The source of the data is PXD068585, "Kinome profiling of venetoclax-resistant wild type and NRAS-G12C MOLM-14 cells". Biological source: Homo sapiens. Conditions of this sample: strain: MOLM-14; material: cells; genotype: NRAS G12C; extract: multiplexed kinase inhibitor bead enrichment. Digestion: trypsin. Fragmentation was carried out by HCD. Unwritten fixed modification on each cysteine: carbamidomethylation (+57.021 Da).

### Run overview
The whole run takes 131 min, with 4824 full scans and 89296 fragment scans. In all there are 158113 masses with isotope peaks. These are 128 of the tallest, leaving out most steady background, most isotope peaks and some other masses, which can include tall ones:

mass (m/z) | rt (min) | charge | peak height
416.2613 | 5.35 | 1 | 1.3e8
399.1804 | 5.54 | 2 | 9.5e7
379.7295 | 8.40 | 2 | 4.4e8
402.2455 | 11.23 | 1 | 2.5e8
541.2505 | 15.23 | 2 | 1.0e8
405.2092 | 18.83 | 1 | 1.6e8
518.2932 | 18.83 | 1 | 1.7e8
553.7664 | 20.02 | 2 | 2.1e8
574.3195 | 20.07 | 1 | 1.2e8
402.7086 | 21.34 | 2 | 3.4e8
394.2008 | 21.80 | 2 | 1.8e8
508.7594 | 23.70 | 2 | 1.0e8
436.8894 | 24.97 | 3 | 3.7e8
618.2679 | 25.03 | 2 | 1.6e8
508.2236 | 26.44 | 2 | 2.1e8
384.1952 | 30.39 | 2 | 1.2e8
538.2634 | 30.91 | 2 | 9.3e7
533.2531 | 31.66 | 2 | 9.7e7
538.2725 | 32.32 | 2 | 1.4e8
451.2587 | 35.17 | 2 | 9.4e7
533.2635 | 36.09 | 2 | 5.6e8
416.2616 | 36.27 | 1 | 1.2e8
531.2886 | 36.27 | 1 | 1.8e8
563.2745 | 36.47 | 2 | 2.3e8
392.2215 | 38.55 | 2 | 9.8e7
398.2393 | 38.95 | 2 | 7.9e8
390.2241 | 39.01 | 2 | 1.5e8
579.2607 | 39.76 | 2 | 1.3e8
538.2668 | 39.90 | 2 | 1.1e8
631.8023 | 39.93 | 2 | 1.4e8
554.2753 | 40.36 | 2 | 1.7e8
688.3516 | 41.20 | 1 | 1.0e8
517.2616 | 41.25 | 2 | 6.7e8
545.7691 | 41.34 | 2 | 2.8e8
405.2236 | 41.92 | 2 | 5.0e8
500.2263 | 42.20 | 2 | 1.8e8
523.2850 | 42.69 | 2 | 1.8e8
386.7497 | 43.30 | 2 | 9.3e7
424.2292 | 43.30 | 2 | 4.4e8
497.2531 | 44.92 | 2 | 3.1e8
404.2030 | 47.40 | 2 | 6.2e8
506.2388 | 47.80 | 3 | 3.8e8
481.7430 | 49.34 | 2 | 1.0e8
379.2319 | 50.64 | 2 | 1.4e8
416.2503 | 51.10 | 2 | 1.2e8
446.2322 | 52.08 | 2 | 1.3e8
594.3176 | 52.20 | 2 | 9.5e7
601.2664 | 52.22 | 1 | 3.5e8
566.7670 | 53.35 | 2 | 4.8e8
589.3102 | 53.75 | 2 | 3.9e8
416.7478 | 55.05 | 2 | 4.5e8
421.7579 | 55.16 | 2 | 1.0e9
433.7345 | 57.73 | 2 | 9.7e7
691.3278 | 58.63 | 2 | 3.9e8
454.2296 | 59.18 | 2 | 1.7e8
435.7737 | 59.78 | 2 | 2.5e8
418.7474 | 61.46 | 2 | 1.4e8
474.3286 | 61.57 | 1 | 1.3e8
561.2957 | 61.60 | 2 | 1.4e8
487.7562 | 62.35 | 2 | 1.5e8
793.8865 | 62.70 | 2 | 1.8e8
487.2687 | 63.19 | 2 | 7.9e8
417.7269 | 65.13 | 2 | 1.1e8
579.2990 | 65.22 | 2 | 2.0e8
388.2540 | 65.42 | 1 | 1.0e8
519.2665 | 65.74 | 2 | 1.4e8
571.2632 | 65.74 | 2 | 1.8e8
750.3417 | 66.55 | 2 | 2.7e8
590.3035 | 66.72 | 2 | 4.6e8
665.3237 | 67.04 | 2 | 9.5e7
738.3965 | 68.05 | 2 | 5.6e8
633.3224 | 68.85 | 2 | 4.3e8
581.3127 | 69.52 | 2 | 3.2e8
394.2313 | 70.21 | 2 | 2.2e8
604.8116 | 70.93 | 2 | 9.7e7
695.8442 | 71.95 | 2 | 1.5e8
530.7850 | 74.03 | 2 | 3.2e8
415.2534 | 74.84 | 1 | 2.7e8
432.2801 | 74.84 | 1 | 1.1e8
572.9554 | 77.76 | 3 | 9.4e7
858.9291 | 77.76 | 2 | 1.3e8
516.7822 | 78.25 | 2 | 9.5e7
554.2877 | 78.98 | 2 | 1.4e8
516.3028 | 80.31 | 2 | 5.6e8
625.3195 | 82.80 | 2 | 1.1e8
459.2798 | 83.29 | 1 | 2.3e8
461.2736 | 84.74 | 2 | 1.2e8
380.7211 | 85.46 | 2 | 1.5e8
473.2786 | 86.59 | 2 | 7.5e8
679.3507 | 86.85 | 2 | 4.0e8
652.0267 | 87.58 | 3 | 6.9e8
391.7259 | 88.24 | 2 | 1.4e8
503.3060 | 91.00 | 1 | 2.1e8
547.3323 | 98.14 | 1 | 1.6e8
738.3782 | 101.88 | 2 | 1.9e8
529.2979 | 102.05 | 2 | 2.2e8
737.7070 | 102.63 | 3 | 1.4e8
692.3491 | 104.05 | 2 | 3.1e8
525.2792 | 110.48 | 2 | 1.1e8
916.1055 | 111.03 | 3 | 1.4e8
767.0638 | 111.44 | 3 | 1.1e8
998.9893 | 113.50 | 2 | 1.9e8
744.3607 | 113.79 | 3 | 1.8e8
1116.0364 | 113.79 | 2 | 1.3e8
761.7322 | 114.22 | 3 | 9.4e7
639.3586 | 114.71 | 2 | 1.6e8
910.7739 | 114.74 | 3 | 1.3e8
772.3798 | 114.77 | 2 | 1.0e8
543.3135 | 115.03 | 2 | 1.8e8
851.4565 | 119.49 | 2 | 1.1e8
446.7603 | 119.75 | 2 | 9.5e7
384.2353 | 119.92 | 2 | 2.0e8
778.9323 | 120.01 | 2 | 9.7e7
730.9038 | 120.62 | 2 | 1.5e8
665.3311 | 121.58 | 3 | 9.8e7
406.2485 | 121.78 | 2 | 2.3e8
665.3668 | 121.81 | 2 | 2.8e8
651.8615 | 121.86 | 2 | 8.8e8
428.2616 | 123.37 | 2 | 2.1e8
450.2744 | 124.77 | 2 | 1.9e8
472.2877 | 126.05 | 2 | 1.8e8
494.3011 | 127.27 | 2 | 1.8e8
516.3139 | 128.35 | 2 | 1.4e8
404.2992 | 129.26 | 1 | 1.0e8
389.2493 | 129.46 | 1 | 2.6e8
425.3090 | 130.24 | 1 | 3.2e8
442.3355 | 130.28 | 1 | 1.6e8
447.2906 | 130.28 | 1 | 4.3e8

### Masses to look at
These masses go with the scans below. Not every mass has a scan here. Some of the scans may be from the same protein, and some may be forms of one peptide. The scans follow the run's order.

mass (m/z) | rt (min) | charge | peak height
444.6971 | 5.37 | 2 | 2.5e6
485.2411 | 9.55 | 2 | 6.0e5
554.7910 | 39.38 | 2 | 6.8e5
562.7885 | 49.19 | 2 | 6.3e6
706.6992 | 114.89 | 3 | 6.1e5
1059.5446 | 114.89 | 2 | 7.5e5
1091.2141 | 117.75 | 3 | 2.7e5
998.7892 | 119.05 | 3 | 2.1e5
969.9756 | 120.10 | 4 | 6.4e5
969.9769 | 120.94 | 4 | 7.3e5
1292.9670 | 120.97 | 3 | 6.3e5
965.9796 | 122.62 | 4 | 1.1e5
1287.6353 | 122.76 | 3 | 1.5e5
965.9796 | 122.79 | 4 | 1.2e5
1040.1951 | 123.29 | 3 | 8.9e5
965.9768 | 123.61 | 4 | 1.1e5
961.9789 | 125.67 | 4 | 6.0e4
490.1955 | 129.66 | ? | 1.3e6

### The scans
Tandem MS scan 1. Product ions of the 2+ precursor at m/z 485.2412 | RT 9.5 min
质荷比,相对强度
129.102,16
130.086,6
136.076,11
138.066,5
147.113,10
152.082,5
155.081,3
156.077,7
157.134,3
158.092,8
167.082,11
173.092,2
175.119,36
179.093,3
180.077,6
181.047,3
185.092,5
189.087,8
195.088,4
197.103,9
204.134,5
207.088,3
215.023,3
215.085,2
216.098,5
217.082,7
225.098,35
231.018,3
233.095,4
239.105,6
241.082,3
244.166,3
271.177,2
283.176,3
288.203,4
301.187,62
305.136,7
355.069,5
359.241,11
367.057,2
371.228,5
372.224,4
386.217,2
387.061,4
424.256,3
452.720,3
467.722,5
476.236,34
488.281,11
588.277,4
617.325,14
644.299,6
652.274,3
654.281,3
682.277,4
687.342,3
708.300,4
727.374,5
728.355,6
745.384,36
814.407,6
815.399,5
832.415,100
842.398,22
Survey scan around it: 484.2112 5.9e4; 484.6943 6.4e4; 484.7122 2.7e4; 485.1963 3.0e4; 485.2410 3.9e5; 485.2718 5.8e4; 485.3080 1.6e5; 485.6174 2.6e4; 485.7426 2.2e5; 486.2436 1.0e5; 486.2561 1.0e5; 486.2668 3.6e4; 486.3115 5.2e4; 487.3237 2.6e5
Hits:
* HSQEEALR [almost certain]
Matched peaks: 158.092 -> y1-NH3 | 175.119 -> y1 | 197.103 -> a2 | 207.088 -> b2-H2O | 216.098 -> internal SQ | 225.098 -> b2 | 271.177 -> y2-NH3 | 288.203 -> y2 | 359.241 -> y3 | 476.236 -> prec-H2O++ | 488.281 -> y4 | 617.325 -> y5 | 654.281 -> a6 | 682.277 -> b6 | 727.374 -> y6-H2O | 728.355 -> y6-NH3 | 745.384 -> y6 | 814.407 -> y7-H2O | 832.415 -> y7

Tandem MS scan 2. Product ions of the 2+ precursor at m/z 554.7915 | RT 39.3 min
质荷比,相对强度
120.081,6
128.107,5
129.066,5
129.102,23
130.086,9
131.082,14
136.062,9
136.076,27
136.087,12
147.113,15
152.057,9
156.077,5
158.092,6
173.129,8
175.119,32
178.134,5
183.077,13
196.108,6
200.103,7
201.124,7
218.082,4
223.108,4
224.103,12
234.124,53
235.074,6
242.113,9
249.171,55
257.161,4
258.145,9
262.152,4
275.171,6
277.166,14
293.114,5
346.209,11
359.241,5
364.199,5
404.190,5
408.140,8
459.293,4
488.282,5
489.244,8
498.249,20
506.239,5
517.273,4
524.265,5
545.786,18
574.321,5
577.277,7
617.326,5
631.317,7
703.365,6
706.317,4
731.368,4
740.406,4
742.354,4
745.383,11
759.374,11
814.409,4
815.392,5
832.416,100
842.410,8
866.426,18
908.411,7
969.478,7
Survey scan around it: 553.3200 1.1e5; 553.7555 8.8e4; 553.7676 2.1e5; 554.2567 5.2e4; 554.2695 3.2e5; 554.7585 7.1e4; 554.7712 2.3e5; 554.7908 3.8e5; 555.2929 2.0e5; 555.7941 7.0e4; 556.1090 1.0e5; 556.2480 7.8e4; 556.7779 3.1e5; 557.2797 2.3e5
Relative to scan 1, this peptide measures about 139.10 Da heavier. Recurring here: scan 1's y1, y3, y4, y5, y6 and y7. Shifted by that mass: scan 1's b2 to 364.199 (b3 here).
Hits:
* (+26.02)-IHSQEEALR [more likely than not]
Matched peaks: 158.092 -> y1-NH3 | 175.119 -> y1 | 249.171 -> a2 | 277.166 -> b2 | 359.241 -> y3 | 364.199 -> b3 | 488.282 -> y4 | 545.786 -> prec-H2O++ | 617.326 -> y5 | 745.383 -> y6 | 814.409 -> y7-H2O | 815.392 -> y7-NH3 | 832.416 -> y7 | 969.478 -> y8

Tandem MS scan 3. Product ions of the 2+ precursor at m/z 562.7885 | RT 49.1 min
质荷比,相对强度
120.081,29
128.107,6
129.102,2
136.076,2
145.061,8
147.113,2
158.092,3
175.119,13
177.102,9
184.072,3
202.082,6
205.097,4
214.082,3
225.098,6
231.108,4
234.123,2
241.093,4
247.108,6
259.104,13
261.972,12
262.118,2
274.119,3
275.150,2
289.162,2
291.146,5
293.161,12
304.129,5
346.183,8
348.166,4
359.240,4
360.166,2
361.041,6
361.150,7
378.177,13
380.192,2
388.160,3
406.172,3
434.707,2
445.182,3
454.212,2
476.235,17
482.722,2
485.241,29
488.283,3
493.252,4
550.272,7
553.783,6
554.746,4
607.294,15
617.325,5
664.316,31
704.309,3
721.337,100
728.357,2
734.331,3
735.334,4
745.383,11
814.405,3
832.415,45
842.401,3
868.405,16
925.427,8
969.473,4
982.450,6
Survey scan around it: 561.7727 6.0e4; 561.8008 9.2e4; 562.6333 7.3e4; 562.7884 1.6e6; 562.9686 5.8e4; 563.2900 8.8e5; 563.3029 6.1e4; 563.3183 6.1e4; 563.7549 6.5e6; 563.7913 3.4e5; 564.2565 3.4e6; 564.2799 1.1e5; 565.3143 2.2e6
Against scan 1, this peptide measures about 155.09 Da heavier. Shared peaks include that scan's y1, y3, y4, y5, y6 and y7. Moved by the same mass: scan 1's b2 to 380.192 (b3 here).
Hits:
* (+42.01)-IHSQEEALR [highly likely]
Matched peaks: 128.107 -> a1 | 158.092 -> y1-NH3 | 175.119 -> y1 | 275.150 -> b2-H2O | 293.161 -> b2 | 359.240 -> y3 | 380.192 -> b3 | 476.235 -> y8-H2O++ | 485.241 -> y8++ | 488.283 -> y4 | 553.783 -> prec-H2O++ | 617.325 -> y5 | 728.357 -> y6-NH3 | 745.383 -> y6 | 814.405 -> y7-H2O | 832.415 -> y7 | 969.473 -> y8

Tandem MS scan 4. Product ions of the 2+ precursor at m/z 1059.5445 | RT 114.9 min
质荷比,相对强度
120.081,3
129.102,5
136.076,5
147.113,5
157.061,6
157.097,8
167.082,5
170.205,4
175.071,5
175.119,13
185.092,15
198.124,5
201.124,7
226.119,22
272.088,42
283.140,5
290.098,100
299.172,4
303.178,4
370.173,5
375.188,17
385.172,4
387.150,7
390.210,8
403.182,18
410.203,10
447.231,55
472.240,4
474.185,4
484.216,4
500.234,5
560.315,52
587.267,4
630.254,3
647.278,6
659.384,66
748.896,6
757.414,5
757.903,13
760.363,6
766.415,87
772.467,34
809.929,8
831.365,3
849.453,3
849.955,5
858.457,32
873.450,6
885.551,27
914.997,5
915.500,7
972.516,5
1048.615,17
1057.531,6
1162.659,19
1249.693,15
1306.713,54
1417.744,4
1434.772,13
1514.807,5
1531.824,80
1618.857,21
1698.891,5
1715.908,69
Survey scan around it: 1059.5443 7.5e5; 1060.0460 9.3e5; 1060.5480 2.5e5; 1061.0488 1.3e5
Hits:
* SSDLPSPQGSNYLIVLGSQR [almost certain]
Matched peaks: 136.076 -> imm(Y) | 157.061 -> b2-H2O | 157.097 -> internal PS-CO | 167.082 -> internal PS-H2O | 175.071 -> b2 | 175.119 -> y1 | 185.092 -> internal PS | 198.124 -> internal PQ-CO | 226.119 -> internal PQ | 272.088 -> b3-H2O | 283.140 -> internal PQG | 290.098 -> b3 | 303.178 -> y2 | 370.173 -> internal SPQG | 375.188 -> a4 | 385.172 -> b4-H2O | 390.210 -> y3 | 403.182 -> b4 | 410.203 -> internal PSPQ | 447.231 -> y4 | 472.240 -> a5 | 484.216 -> internal PQGSN | 500.234 -> b5 | 560.315 -> y5 | 587.267 -> b6 | 647.278 -> internal PQGSNY | 659.384 -> y6 | 757.414 -> y14-H2O++ | 757.903 -> y14-NH3++ | 766.415 -> y14++ | 772.467 -> y7 | 809.929 -> y15++ | 849.453 -> y16-H2O++ | 849.955 -> y16-H2O++ 13C | 858.457 -> y16++ | 885.551 -> y8 | 914.997 -> y17++ | 915.500 -> y17++ 13C | 972.516 -> y18++ | 1048.615 -> y9 | 1162.659 -> y10 | 1249.693 -> y11 | 1306.713 -> y12 | 1417.744 -> y13-NH3 | 1434.772 -> y13 | 1514.807 -> y14-NH3 | 1531.824 -> y14 | 1618.857 -> y15 | 1698.891 -> y16-NH3 | 1715.908 -> y16

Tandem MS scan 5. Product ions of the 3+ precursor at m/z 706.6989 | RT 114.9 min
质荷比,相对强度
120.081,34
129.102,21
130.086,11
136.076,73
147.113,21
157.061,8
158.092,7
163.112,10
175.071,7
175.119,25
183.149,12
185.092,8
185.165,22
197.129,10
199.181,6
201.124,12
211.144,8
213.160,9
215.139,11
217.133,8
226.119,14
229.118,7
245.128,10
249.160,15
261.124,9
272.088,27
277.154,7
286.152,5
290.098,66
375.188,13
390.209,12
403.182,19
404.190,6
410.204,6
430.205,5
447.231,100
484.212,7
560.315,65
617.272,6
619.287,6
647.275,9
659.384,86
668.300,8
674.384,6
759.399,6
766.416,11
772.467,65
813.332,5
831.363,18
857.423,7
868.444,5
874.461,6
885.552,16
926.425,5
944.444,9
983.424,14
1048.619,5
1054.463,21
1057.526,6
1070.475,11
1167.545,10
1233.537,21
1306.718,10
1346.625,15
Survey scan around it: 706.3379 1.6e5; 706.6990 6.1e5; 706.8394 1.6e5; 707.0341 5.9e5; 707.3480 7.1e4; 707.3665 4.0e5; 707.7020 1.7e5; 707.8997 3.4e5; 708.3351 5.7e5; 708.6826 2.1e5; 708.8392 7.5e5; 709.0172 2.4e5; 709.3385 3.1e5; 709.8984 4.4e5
The same neutral mass as scan 4, in a different charge state and at about the same time. Shared peaks include scan 4's y4, y5, y6, y7, y8, y9, y12 and y14++.
Hits:
* SSDLPSPQGSNYLIVLGSQR [almost certain]
Matched peaks: 136.076 -> imm(Y) | 157.061 -> b2-H2O | 158.092 -> y1-NH3 | 175.071 -> b2 | 175.119 -> y1 | 183.149 -> internal LP-CO | 185.092 -> internal PS | 185.165 -> internal IV-CO | 201.124 -> internal DL-CO | 211.144 -> internal LP | 213.160 -> internal IV | 226.119 -> internal PQ | 229.118 -> internal DL | 249.160 -> internal YL-CO | 272.088 -> b3-H2O | 277.154 -> internal YL | 286.152 -> y2-NH3 | 290.098 -> b3 | 375.188 -> a4 | 390.209 -> y3 | 403.182 -> b4 | 410.204 -> internal PSPQ | 430.205 -> y4-NH3 | 447.231 -> y4 | 484.212 -> internal PQGSN | 560.315 -> y5 | 647.275 -> internal PQGSNY | 659.384 -> y6 | 766.416 -> y14++ | 772.467 -> y7 | 885.552 -> y8 | 1048.619 -> y9 | 1070.475 -> b11 | 1233.537 -> b12 | 1306.718 -> y12 | 1346.625 -> b13

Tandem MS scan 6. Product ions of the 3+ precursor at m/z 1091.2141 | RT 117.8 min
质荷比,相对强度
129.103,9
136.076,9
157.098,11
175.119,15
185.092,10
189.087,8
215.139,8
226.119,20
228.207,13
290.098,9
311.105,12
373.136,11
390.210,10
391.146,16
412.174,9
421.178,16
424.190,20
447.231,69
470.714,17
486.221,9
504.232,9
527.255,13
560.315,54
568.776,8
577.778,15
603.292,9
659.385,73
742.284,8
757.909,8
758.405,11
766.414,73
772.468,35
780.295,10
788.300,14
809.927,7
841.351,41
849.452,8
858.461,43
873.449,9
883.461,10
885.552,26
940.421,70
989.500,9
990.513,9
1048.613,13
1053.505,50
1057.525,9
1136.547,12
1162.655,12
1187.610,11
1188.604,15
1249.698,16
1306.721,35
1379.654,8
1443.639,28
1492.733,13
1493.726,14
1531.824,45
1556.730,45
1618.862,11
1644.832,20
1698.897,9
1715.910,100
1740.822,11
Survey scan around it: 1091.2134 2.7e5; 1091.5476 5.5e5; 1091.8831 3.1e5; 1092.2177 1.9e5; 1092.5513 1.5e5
Relative to scan 5, this peptide measures about 1153.55 Da heavier. Recurring here: scan 5's y4, y5, y6, y7, y8, y9, y12 and y14++. Moved by the same mass: that scan's b3 to 1443.639 (b14 here), b4 to 1556.730 (b15 here).
Hits:
* HSM(+15.99)GPDTVVITSSDLPSPQGSNYLIVLGSQR [almost certain]
Matched peaks: 136.076 -> imm(Y) | 157.098 -> internal PS-CO | 175.119 -> y1 | 185.092 -> internal PS | 189.087 -> internal TS | 215.139 -> internal IT | 226.119 -> internal PQ | 290.098 -> internal SSD | 390.210 -> y3 | 391.146 -> internal TSSD | 412.174 -> b8-H2O++ | 421.178 -> b8++ | 447.231 -> y4 | 470.714 -> b9++ | 527.255 -> b10++ | 560.315 -> y5 | 568.776 -> b11-H2O++ | 577.778 -> b11++ | 659.385 -> y6 | 742.284 -> b7 | 757.909 -> y14-NH3++ | 758.405 -> y14-NH3++ 13C | 766.414 -> y14++ | 772.468 -> y7 | 809.927 -> y15++ | 841.351 -> b8 | 849.452 -> y16-H2O++ | 858.461 -> y16++ | 885.552 -> y8 | 940.421 -> b9 | 989.500 -> b10-CH4SO | 1048.613 -> y9 | 1053.505 -> b10 | 1136.547 -> b11-H2O | 1162.655 -> y10 | 1249.698 -> y11 | 1306.721 -> y12 | 1443.639 -> b14 | 1492.733 -> b15-CH4SO | 1493.726 -> b15-CH4SO 13C | 1531.824 -> y14 | 1556.730 -> b15 | 1618.862 -> y15 | 1715.910 -> y16 | 1740.822 -> b17

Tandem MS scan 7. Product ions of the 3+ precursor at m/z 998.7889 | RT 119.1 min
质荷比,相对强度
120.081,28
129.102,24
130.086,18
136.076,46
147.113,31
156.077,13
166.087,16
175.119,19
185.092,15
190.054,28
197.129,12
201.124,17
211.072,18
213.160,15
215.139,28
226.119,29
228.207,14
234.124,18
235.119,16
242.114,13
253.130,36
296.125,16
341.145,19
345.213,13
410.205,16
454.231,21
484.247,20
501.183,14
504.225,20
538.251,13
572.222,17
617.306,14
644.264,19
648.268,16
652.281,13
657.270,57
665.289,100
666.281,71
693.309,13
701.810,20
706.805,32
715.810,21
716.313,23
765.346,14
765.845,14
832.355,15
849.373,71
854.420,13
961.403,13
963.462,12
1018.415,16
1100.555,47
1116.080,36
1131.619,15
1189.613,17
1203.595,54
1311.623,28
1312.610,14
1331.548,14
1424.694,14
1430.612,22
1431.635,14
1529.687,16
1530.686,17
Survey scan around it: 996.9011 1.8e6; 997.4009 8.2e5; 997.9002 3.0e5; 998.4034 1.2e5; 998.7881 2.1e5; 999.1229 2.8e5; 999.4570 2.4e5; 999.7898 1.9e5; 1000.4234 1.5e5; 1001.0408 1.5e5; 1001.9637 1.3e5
Hits:
* VMDM(+15.99)LHSMGPDTVVITSSDLPSPQGSNY [less likely]
* VMDMLHSM(+15.99)GPDTVVITSSDLPSPQGSNY [less likely]
* VM(+15.99)DMLHSMGPDTVVITSSDLPSPQGSNY [less likely]
Matched peaks under the best match: 136.076 -> imm(Y) | 296.125 -> y2 | 410.205 -> internal PSPQ | 648.268 -> y6-NH3 | 657.270 -> b12-H2O++ | 665.289 -> y6 | 666.281 -> b12++ | 706.805 -> b13-H2O++ | 715.810 -> b13++ | 716.313 -> b13++ 13C | 765.346 -> b14++ | 765.845 -> b14++ 13C | 832.355 -> y8-NH3 | 849.373 -> y8 | 961.403 -> b8 | 1018.415 -> b9 | 1331.548 -> b12 | 1430.612 -> b13 | 1529.687 -> b14 | 1530.686 -> b14 13C

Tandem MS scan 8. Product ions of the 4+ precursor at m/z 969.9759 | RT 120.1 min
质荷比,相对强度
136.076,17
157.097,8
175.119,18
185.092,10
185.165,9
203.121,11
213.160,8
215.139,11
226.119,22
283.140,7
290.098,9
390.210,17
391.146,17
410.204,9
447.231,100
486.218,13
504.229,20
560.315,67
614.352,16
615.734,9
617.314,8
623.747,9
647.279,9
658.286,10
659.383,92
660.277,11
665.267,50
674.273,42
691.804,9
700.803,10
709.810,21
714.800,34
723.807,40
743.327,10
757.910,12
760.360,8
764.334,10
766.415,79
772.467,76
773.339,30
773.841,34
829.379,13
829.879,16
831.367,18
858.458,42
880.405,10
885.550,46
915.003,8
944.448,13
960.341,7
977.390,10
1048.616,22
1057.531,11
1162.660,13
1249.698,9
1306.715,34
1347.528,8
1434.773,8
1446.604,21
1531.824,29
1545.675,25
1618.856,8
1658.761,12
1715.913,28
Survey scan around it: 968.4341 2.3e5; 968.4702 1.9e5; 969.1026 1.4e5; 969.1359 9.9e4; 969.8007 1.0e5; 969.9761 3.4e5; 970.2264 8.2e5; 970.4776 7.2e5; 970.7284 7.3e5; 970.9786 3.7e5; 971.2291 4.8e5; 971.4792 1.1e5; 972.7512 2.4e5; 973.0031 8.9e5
Compared with scan 6, the neutral mass is about 605.25 Da heavier. Shared peaks include that scan's y10, y11, y12, y14, y14++, y15, y16 and y16++. Moved by the same mass, divided by the ion's charge: that scan's b7 to 1347.528 (b12 here), b8 to 1446.604 (b13 here), b8++ to 723.807 (b13++ here), b9 to 1545.675 (b14 here), b9++ to 773.339 (b14++ here).
Hits:
* VMDM(+15.99)LHSM(+15.99)GPDTVVITSSDLPSPQGSNYLIVLGSQR [about even]
* VM(+15.99)DMLHSM(+15.99)GPDTVVITSSDLPSPQGSNYLIVLGSQR [less likely]
* VM(+15.99)DM(+15.99)LHSMGPDTVVITSSDLPSPQGSNYLIVLGSQR [less likely]
Matched peaks under the best match: 136.076 -> imm(Y) | 157.097 -> internal PS-CO | 175.119 -> y1 | 185.092 -> internal PS | 185.165 -> internal VI-CO | 203.121 -> a2 | 213.160 -> internal VI | 215.139 -> internal IT | 226.119 -> internal PQ | 283.140 -> internal PQG | 290.098 -> internal SSD | 390.210 -> y3 | 391.146 -> internal TSSD | 410.204 -> internal PSPQ | 447.231 -> y4 | 560.315 -> y5 | 623.747 -> b11++ | 647.279 -> internal PQGSNY | 659.383 -> y6 | 665.267 -> b12-H2O++ | 674.273 -> b12++ | 714.800 -> b13-H2O++ | 723.807 -> b13++ | 743.327 -> b6 | 764.334 -> b14-H2O++ | 766.415 -> y14++ | 772.467 -> y7 | 773.339 -> b14++ | 773.841 -> b14++ 13C | 829.879 -> b15++ | 858.458 -> y16++ | 880.405 -> b16++ | 885.550 -> y8 | 915.003 -> y17++ | 977.390 -> b8 | 1048.616 -> y9 | 1162.660 -> y10 | 1249.698 -> y11 | 1306.715 -> y12 | 1347.528 -> b12 | 1434.773 -> y13 | 1446.604 -> b13 | 1531.824 -> y14 | 1545.675 -> b14 | 1618.856 -> y15 | 1658.761 -> b15 | 1715.913 -> y16

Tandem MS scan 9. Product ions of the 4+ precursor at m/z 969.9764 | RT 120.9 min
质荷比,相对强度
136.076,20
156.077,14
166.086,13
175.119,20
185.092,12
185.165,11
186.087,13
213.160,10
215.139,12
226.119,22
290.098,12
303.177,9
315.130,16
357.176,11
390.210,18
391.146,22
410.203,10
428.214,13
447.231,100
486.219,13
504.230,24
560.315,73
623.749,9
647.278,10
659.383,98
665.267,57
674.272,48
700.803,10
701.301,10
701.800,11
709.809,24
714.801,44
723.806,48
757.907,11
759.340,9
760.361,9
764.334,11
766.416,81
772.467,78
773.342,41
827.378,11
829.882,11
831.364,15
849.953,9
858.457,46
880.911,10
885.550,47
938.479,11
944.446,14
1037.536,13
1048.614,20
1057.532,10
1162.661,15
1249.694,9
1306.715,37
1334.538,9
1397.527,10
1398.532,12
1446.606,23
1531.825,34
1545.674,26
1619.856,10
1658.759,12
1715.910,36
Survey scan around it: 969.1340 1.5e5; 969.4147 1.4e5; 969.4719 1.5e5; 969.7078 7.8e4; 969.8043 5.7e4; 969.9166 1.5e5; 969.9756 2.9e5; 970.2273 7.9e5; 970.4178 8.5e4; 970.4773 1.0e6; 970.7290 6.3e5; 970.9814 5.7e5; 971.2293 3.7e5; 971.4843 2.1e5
Hits:
* VMDM(+15.99)LHSM(+15.99)GPDTVVITSSDLPSPQGSNYLIVLGSQR [about even]
* VM(+15.99)DMLHSM(+15.99)GPDTVVITSSDLPSPQGSNYLIVLGSQR [less likely]
* VM(+15.99)DM(+15.99)LHSMGPDTVVITSSDLPSPQGSNYLIVLGSQR [less likely]
Matched peaks under the best match: 136.076 -> imm(Y) | 175.119 -> y1 | 185.092 -> internal PS | 185.165 -> internal VI-CO | 186.087 -> internal QG | 213.160 -> internal VI | 215.139 -> internal IT | 226.119 -> internal PQ | 290.098 -> internal SSD | 303.177 -> y2 | 390.210 -> y3 | 391.146 -> internal TSSD | 410.203 -> internal PSPQ | 447.231 -> y4 | 560.315 -> y5 | 623.749 -> b11++ | 647.278 -> internal PQGSNY | 659.383 -> y6 | 665.267 -> b12-H2O++ | 674.272 -> b12++ | 714.801 -> b13-H2O++ | 723.806 -> b13++ | 757.907 -> y14-NH3++ | 764.334 -> b14-H2O++ | 766.416 -> y14++ | 772.467 -> y7 | 773.342 -> b14++ | 829.882 -> b15++ | 858.457 -> y16++ | 885.550 -> y8 | 1048.614 -> y9 | 1162.661 -> y10 | 1249.694 -> y11 | 1306.715 -> y12 | 1446.606 -> b13 | 1531.825 -> y14 | 1545.674 -> b14 | 1658.759 -> b15 | 1715.910 -> y16

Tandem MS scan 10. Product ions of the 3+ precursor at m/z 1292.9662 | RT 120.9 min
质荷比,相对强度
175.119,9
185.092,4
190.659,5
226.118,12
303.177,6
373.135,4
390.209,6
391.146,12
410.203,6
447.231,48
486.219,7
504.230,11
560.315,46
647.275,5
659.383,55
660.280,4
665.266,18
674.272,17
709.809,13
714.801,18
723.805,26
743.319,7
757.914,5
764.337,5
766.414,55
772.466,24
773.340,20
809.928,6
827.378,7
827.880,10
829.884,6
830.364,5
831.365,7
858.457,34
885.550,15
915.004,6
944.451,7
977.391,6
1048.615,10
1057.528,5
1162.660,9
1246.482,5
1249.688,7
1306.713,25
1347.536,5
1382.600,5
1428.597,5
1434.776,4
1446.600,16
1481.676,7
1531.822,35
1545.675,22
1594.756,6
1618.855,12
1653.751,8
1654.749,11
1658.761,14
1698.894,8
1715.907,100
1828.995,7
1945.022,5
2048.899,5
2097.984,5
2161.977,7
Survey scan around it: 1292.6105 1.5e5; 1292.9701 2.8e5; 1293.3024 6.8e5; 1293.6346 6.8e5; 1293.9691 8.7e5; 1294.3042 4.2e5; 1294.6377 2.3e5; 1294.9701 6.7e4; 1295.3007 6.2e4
Relative to scan 6, the neutral mass is about 605.26 Da heavier. The peaks in common include that scan's y11, y12, y14, y14++, y15, y15++, y16 and y16++. Moved by the same mass, divided by the ion's charge: that scan's b7 to 1347.536 (b12 here), b8 to 1446.600 (b13 here), b8++ to 723.805 (b13++ here), b9 to 1545.675 (b14 here), b9++ to 773.340 (b14++ here).
Hits:
* VMDM(+15.99)LHSM(+15.99)GPDTVVITSSDLPSPQGSNYLIVLGSQR [about even]
* VM(+15.99)DMLHSM(+15.99)GPDTVVITSSDLPSPQGSNYLIVLGSQR [about even]
Matched peaks under the best match: 175.119 -> y1 | 185.092 -> internal PS | 226.118 -> internal PQ | 303.177 -> y2 | 390.209 -> y3 | 391.146 -> internal TSSD | 410.203 -> internal PSPQ | 447.231 -> y4 | 560.315 -> y5 | 647.275 -> internal PQGSNY | 659.383 -> y6 | 665.266 -> b12-H2O++ | 674.272 -> b12++ | 714.801 -> b13-H2O++ | 723.805 -> b13++ | 743.319 -> b6 | 764.337 -> b14-H2O++ | 766.414 -> y14++ | 772.466 -> y7 | 773.340 -> b14++ | 809.928 -> y15++ | 829.884 -> b15++ | 858.457 -> y16++ | 885.550 -> y8 | 915.004 -> y17++ | 977.391 -> b8 | 1048.615 -> y9 | 1162.660 -> y10 | 1246.482 -> b11 | 1249.688 -> y11 | 1306.713 -> y12 | 1347.536 -> b12 | 1382.600 -> b13-CH4SO | 1428.597 -> b13-H2O | 1434.776 -> y13 | 1446.600 -> b13 | 1481.676 -> b14-CH4SO | 1531.822 -> y14 | 1545.675 -> b14 | 1594.756 -> b15-CH4SO | 1618.855 -> y15 | 1658.761 -> b15 | 1698.894 -> y16-NH3 | 1715.907 -> y16 | 1828.995 -> y17 | 2048.899 -> b19 | 2097.984 -> b20-CH4SO | 2161.977 -> b20

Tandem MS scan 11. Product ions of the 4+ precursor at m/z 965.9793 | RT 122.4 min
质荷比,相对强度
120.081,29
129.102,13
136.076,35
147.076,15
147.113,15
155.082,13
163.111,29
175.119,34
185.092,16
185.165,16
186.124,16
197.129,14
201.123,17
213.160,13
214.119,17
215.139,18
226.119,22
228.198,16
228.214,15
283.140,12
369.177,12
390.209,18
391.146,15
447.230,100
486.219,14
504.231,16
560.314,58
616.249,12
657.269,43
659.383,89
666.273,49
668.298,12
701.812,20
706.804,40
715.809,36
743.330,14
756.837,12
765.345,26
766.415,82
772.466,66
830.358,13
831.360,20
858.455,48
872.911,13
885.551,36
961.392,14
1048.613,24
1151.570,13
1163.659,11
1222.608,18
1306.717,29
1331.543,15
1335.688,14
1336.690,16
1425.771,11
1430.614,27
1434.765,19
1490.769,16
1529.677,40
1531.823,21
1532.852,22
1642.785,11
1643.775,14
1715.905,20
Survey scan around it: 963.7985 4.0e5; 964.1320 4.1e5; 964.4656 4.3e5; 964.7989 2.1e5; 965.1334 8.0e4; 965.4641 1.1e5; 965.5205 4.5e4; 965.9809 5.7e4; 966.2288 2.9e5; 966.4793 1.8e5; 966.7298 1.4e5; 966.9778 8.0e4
Against scan 6, the neutral mass is about 589.27 Da heavier. The peaks in common include that scan's y7, y8, y9, y12, y14, y14++, y16 and y16++. Shifted by that mass, divided by the ion's charge: that scan's b7 to 1331.543 (b12 here), b8 to 1430.614 (b13 here), b8++ to 715.809 (b13++ here), b9 to 1529.677 (b14 here), b9++ to 765.345 (b14++ here).
Hits:
* VMDM(+15.99)LHSMGPDTVVITSSDLPSPQGSNYLIVLGSQR [about even]
* VM(+15.99)DMLHSMGPDTVVITSSDLPSPQGSNYLIVLGSQR [about even]
Matched peaks under the best match: 136.076 -> imm(Y) | 155.082 -> internal GP | 175.119 -> y1 | 185.092 -> internal PS | 185.165 -> internal VI-CO | 197.129 -> internal IT-H2O | 201.123 -> internal TV | 213.160 -> internal VI | 215.139 -> internal IT | 226.119 -> internal PQ | 283.140 -> internal PQG | 390.209 -> y3 | 391.146 -> internal TSSD | 447.230 -> y4 | 560.314 -> y5 | 657.269 -> b12-H2O++ | 659.383 -> y6 | 666.273 -> b12++ | 706.804 -> b13-H2O++ | 715.809 -> b13++ | 765.345 -> b14++ | 766.415 -> y14++ | 772.466 -> y7 | 830.358 -> b7 | 858.455 -> y16++ | 885.551 -> y8 | 961.392 -> b8 | 1048.613 -> y9 | 1306.717 -> y12 | 1331.543 -> b12 | 1430.614 -> b13 | 1434.765 -> y13 | 1529.677 -> b14 | 1531.823 -> y14 | 1715.905 -> y16

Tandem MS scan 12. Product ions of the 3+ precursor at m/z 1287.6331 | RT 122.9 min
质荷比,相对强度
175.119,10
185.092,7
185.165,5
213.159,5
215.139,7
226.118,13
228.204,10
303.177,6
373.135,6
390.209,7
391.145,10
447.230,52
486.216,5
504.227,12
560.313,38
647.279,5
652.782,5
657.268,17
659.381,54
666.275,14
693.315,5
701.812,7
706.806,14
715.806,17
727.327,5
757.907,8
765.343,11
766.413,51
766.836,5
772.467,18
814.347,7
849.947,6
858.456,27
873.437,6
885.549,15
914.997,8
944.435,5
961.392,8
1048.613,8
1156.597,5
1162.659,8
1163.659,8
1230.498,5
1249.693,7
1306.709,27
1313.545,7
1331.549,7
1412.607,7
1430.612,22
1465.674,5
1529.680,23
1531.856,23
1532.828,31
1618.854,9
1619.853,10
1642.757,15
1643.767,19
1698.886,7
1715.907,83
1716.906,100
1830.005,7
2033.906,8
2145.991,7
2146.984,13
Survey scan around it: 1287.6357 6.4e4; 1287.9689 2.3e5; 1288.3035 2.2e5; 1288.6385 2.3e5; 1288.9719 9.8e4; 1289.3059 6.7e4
Compared with scan 6, the neutral mass is about 589.26 Da heavier. The peaks in common include that scan's y9, y10, y11, y12, y14++, y15, y16 and y16++. Shifted by that mass, divided by the ion's charge: that scan's b7 to 1331.549 (b12 here), b8 to 1430.612 (b13 here), b8++ to 715.806 (b13++ here), b9 to 1529.680 (b14 here), b9++ to 765.343 (b14++ here).
Hits:
* VMDMLHSM(+15.99)GPDTVVITSSDLPSPQGSNYLIVLGSQR [highly likely]
Matched peaks: 175.119 -> y1 | 185.092 -> internal PS | 185.165 -> internal VI-CO | 213.159 -> internal VI | 215.139 -> internal IT | 226.118 -> internal PQ | 303.177 -> y2 | 390.209 -> y3 | 391.145 -> internal TSSD | 447.230 -> y4 | 560.313 -> y5 | 647.279 -> internal PQGSNY | 657.268 -> b12-H2O++ | 659.381 -> y6 | 666.275 -> b12++ | 706.806 -> b13-H2O++ | 715.806 -> b13++ | 727.327 -> b6 | 757.907 -> y14-NH3++ | 765.343 -> b14++ | 766.413 -> y14++ | 772.467 -> y7 | 849.947 -> y16-NH3++ | 858.456 -> y16++ | 885.549 -> y8 | 914.997 -> y17++ | 961.392 -> b8 | 1048.613 -> y9 | 1162.659 -> y10 | 1163.659 -> y10 13C | 1230.498 -> b11 | 1249.693 -> y11 | 1306.709 -> y12 | 1313.545 -> b12-H2O | 1331.549 -> b12 | 1412.607 -> b13-H2O | 1430.612 -> b13 | 1465.674 -> b14-CH4SO | 1529.680 -> b14 | 1618.854 -> y15 | 1619.853 -> y15 13C | 1642.757 -> b15 | 1643.767 -> b15 13C | 1698.886 -> y16-NH3 | 1715.907 -> y16 | 1716.906 -> y16 13C | 2145.991 -> b20 | 2146.984 -> b20 13C

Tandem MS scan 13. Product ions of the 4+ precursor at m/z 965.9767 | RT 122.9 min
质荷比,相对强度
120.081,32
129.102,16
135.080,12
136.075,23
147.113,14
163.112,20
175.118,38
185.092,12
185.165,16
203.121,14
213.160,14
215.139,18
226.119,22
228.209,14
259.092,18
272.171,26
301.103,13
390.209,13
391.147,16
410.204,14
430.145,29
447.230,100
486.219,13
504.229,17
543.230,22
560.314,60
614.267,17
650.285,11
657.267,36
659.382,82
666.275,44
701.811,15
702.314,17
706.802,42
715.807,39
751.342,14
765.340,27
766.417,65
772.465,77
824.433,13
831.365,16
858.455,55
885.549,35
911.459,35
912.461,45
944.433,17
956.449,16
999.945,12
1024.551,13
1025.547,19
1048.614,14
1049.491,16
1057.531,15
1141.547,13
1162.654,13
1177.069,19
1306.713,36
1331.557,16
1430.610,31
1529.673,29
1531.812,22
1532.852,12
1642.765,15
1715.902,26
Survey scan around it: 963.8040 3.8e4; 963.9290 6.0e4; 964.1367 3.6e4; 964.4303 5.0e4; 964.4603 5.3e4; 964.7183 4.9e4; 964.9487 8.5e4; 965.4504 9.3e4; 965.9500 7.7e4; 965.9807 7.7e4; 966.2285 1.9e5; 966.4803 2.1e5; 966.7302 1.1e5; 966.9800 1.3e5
Hits:
* VMDMLHSM(+15.99)GPDTVVITSSDLPSPQGSNYLIVLGSQR [about even]
* VMDM(+15.99)LHSMGPDTVVITSSDLPSPQGSNYLIVLGSQR [less likely]
* VM(+15.99)DMLHSMGPDTVVITSSDLPSPQGSNYLIVLGSQR [less likely]
Matched peaks under the best match: 136.075 -> imm(Y) | 175.118 -> y1 | 185.092 -> internal PS | 185.165 -> internal VI-CO | 203.121 -> a2 | 213.160 -> internal VI | 215.139 -> internal IT | 226.119 -> internal PQ | 390.209 -> y3 | 391.147 -> internal TSSD | 410.204 -> internal PSPQ | 447.230 -> y4 | 560.314 -> y5 | 657.267 -> b12-H2O++ | 659.382 -> y6 | 666.275 -> b12++ | 706.802 -> b13-H2O++ | 715.807 -> b13++ | 765.340 -> b14++ | 766.417 -> y14++ | 772.465 -> y7 | 858.455 -> y16++ | 885.549 -> y8 | 1048.614 -> y9 | 1162.654 -> y10 | 1306.713 -> y12 | 1430.610 -> b13 | 1529.673 -> b14 | 1531.812 -> y14 | 1642.765 -> b15 | 1715.902 -> y16

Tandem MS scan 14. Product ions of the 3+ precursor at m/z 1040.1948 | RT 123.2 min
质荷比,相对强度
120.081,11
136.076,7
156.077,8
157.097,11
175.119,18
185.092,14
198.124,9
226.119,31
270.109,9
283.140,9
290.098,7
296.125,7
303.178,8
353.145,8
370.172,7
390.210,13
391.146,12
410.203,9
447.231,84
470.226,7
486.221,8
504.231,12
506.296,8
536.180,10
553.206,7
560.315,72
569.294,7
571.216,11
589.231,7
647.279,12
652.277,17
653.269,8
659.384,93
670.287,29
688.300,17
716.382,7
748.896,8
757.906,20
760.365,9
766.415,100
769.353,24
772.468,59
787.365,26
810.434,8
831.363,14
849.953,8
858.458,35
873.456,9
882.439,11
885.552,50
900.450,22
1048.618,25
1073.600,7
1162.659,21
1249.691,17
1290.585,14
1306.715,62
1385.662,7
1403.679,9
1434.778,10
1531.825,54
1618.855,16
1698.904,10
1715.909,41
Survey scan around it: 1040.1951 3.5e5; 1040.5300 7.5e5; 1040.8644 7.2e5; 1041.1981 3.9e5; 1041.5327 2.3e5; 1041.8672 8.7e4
Against scan 5, this peptide measures about 1000.49 Da heavier. Recurring here: that scan's y4, y5, y6, y7, y8, y9, y12 and y14++. Moved by the same mass: scan 5's b3 to 1290.585 (b13 here), b4 to 1403.679 (b14 here).
Hits:
* SMGPDTVVITSSDLPSPQGSNYLIVLGSQR [almost certain]
Matched peaks: 136.076 -> imm(Y) | 157.097 -> internal PS-CO | 175.119 -> y1 | 185.092 -> internal PS | 198.124 -> internal PQ-CO | 226.119 -> internal PQ | 270.109 -> internal GPD | 283.140 -> internal PQG | 290.098 -> internal SSD | 303.178 -> y2 | 370.172 -> internal SPQG | 390.210 -> y3 | 391.146 -> internal TSSD | 410.203 -> internal PSPQ | 447.231 -> y4 | 560.315 -> y5 | 571.216 -> b6-H2O | 589.231 -> b6 | 647.279 -> internal PQGSNY | 659.384 -> y6 | 670.287 -> b7-H2O | 688.300 -> b7 | 757.906 -> y14-NH3++ | 766.415 -> y14++ | 769.353 -> b8-H2O | 772.468 -> y7 | 787.365 -> b8 | 849.953 -> y16-NH3++ | 858.458 -> y16++ | 882.439 -> b9-H2O | 885.552 -> y8 | 900.450 -> b9 | 1048.618 -> y9 | 1162.659 -> y10 | 1249.691 -> y11 | 1290.585 -> b13 | 1306.715 -> y12 | 1385.662 -> b14-H2O | 1403.679 -> b14 | 1434.778 -> y13 | 1531.825 -> y14 | 1618.855 -> y15 | 1715.909 -> y16

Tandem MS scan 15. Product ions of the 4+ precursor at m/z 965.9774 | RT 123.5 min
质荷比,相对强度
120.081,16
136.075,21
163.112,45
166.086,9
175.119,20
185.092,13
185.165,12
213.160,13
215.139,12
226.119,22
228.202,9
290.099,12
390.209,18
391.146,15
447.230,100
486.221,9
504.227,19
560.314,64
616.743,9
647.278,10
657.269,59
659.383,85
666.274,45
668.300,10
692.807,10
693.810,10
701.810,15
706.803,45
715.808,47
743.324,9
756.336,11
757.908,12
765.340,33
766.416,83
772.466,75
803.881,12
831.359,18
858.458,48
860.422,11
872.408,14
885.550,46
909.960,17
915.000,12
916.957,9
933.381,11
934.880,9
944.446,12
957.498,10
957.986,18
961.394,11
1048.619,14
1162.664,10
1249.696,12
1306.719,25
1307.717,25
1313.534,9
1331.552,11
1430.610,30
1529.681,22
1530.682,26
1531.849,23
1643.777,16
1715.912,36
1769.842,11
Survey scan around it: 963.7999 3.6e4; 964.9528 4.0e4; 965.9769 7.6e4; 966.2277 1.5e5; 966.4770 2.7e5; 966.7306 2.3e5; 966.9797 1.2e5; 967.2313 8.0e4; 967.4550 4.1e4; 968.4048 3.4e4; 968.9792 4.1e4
The same neutral mass as scan 12, at another charge. A modification may sit on another residue here, which would move the fragments between the two sites. Shared peaks include scan 12's y9, y10, y11, y12, y14++, y16, y16++ and y17++.
Hits:
* VMDM(+15.99)LHSMGPDTVVITSSDLPSPQGSNYLIVLGSQR [about even]
* VM(+15.99)DMLHSMGPDTVVITSSDLPSPQGSNYLIVLGSQR [less likely]
* VMDMLHSM(+15.99)GPDTVVITSSDLPSPQGSNYLIVLGSQR [less likely]
Matched peaks under the best match: 136.075 -> imm(Y) | 175.119 -> y1 | 185.092 -> internal PS | 185.165 -> internal VI-CO | 213.160 -> internal VI | 215.139 -> internal IT | 226.119 -> internal PQ | 290.099 -> internal SSD | 390.209 -> y3 | 391.146 -> internal TSSD | 447.230 -> y4 | 560.314 -> y5 | 647.278 -> internal PQGSNY | 657.269 -> b12-H2O++ | 659.383 -> y6 | 666.274 -> b12++ | 706.803 -> b13-H2O++ | 715.808 -> b13++ | 743.324 -> b6 | 756.336 -> b14-H2O++ | 757.908 -> y14-NH3++ | 765.340 -> b14++ | 766.416 -> y14++ | 772.466 -> y7 | 858.458 -> y16++ | 872.408 -> b16++ | 885.550 -> y8 | 915.000 -> y17++ | 961.394 -> b8 | 1048.619 -> y9 | 1162.664 -> y10 | 1249.696 -> y11 | 1306.719 -> y12 | 1307.717 -> y12 13C | 1313.534 -> b12-H2O | 1331.552 -> b12 | 1430.610 -> b13 | 1529.681 -> b14 | 1530.682 -> b14 13C | 1715.912 -> y16

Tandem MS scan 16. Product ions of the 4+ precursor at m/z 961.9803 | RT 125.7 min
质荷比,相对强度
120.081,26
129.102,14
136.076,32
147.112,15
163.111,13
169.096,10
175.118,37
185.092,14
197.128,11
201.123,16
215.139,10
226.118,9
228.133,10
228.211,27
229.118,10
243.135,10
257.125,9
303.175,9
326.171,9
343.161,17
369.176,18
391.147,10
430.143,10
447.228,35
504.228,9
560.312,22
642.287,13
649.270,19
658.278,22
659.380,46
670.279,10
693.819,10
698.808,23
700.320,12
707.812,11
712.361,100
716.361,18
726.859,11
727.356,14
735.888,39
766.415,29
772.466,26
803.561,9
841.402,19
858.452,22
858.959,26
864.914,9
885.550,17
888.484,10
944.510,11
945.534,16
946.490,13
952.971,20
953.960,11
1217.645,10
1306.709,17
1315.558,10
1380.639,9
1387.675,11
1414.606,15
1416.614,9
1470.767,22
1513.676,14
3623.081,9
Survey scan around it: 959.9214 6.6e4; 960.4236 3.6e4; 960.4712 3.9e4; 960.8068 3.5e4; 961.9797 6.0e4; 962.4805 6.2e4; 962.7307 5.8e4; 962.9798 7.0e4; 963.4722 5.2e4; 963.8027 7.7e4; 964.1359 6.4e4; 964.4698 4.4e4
Compared with scan 12, the neutral mass is about 15.99 Da lighter. The peaks in common include that scan's y4, y5, y6, y7, y8, y12, y14++ and y16++. Shifted by that mass, divided by the ion's charge: scan 12's b12 to 1315.558, b12++ to 658.278, b13 to 1414.606, b13++ to 707.812, b14 to 1513.676.
Hits:
* VMDMLHSMGPDTVVITSSDLPSPQGSNYLIVLGSQR [highly likely]
Matched peaks: 136.076 -> imm(Y) | 175.118 -> y1 | 303.175 -> y2 | 326.171 -> internal DLP | 391.147 -> internal TSSD | 447.228 -> y4 | 560.312 -> y5 | 649.270 -> b12-H2O++ | 658.278 -> b12++ | 659.380 -> y6 | 698.808 -> b13-H2O++ | 707.812 -> b13++ | 766.415 -> y14++ | 772.466 -> y7 | 858.452 -> y16++ | 858.959 -> y16++ 13C | 885.550 -> y8 | 1306.709 -> y12 | 1315.558 -> b12 | 1414.606 -> b13 | 1513.676 -> b14

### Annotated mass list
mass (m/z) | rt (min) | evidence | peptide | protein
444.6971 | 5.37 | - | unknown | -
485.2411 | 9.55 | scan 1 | HSQEEALR | PDXK
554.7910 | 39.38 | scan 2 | (+26.02)-IHSQEEALR (uncertain) | PDXK, if the peptide is right
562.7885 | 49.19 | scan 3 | (+42.01)-IHSQEEALR | PDXK
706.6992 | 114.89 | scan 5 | SSDLPSPQGSNYLIVLGSQR | PDXK
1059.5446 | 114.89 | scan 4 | SSDLPSPQGSNYLIVLGSQR | PDXK
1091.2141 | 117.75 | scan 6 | HSM(+15.99)GPDTVVITSSDLPSPQGSNYLIVLGSQR | PDXK
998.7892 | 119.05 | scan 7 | VMDM(+15.99)LHSMGPDTVVITSSDLPSPQGSNY (site uncertain) | PDXK
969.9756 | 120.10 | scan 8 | VMDM(+15.99)LHSM(+15.99)GPDTVVITSSDLPSPQGSNYLIVLGSQR (site uncertain) | PDXK
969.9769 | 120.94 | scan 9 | VMDM(+15.99)LHSM(+15.99)GPDTVVITSSDLPSPQGSNYLIVLGSQR (site uncertain) | PDXK
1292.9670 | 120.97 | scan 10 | VMDM(+15.99)LHSM(+15.99)GPDTVVITSSDLPSPQGSNYLIVLGSQR (site uncertain) | PDXK
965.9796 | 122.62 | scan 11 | VMDM(+15.99)LHSMGPDTVVITSSDLPSPQGSNYLIVLGSQR (site uncertain) | PDXK
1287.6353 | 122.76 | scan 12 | VMDMLHSM(+15.99)GPDTVVITSSDLPSPQGSNYLIVLGSQR | PDXK
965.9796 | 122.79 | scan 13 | VMDMLHSM(+15.99)GPDTVVITSSDLPSPQGSNYLIVLGSQR (site uncertain) | PDXK
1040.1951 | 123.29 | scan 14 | SMGPDTVVITSSDLPSPQGSNYLIVLGSQR | PDXK
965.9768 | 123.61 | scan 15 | VMDM(+15.99)LHSMGPDTVVITSSDLPSPQGSNYLIVLGSQR (site uncertain) | PDXK
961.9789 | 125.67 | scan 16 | VMDMLHSMGPDTVVITSSDLPSPQGSNYLIVLGSQR | PDXK
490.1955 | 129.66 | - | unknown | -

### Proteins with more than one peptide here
- Scans 1, 3, 4, 5, 6, 7, 8, 9, 10, 11, 12, 13, 14, 15 and 16: 7 peptides of Pyridoxal kinase (PDXK, O00764). These scans cover residues 162-206 of its 312 residues. Scan 2 may belong here too.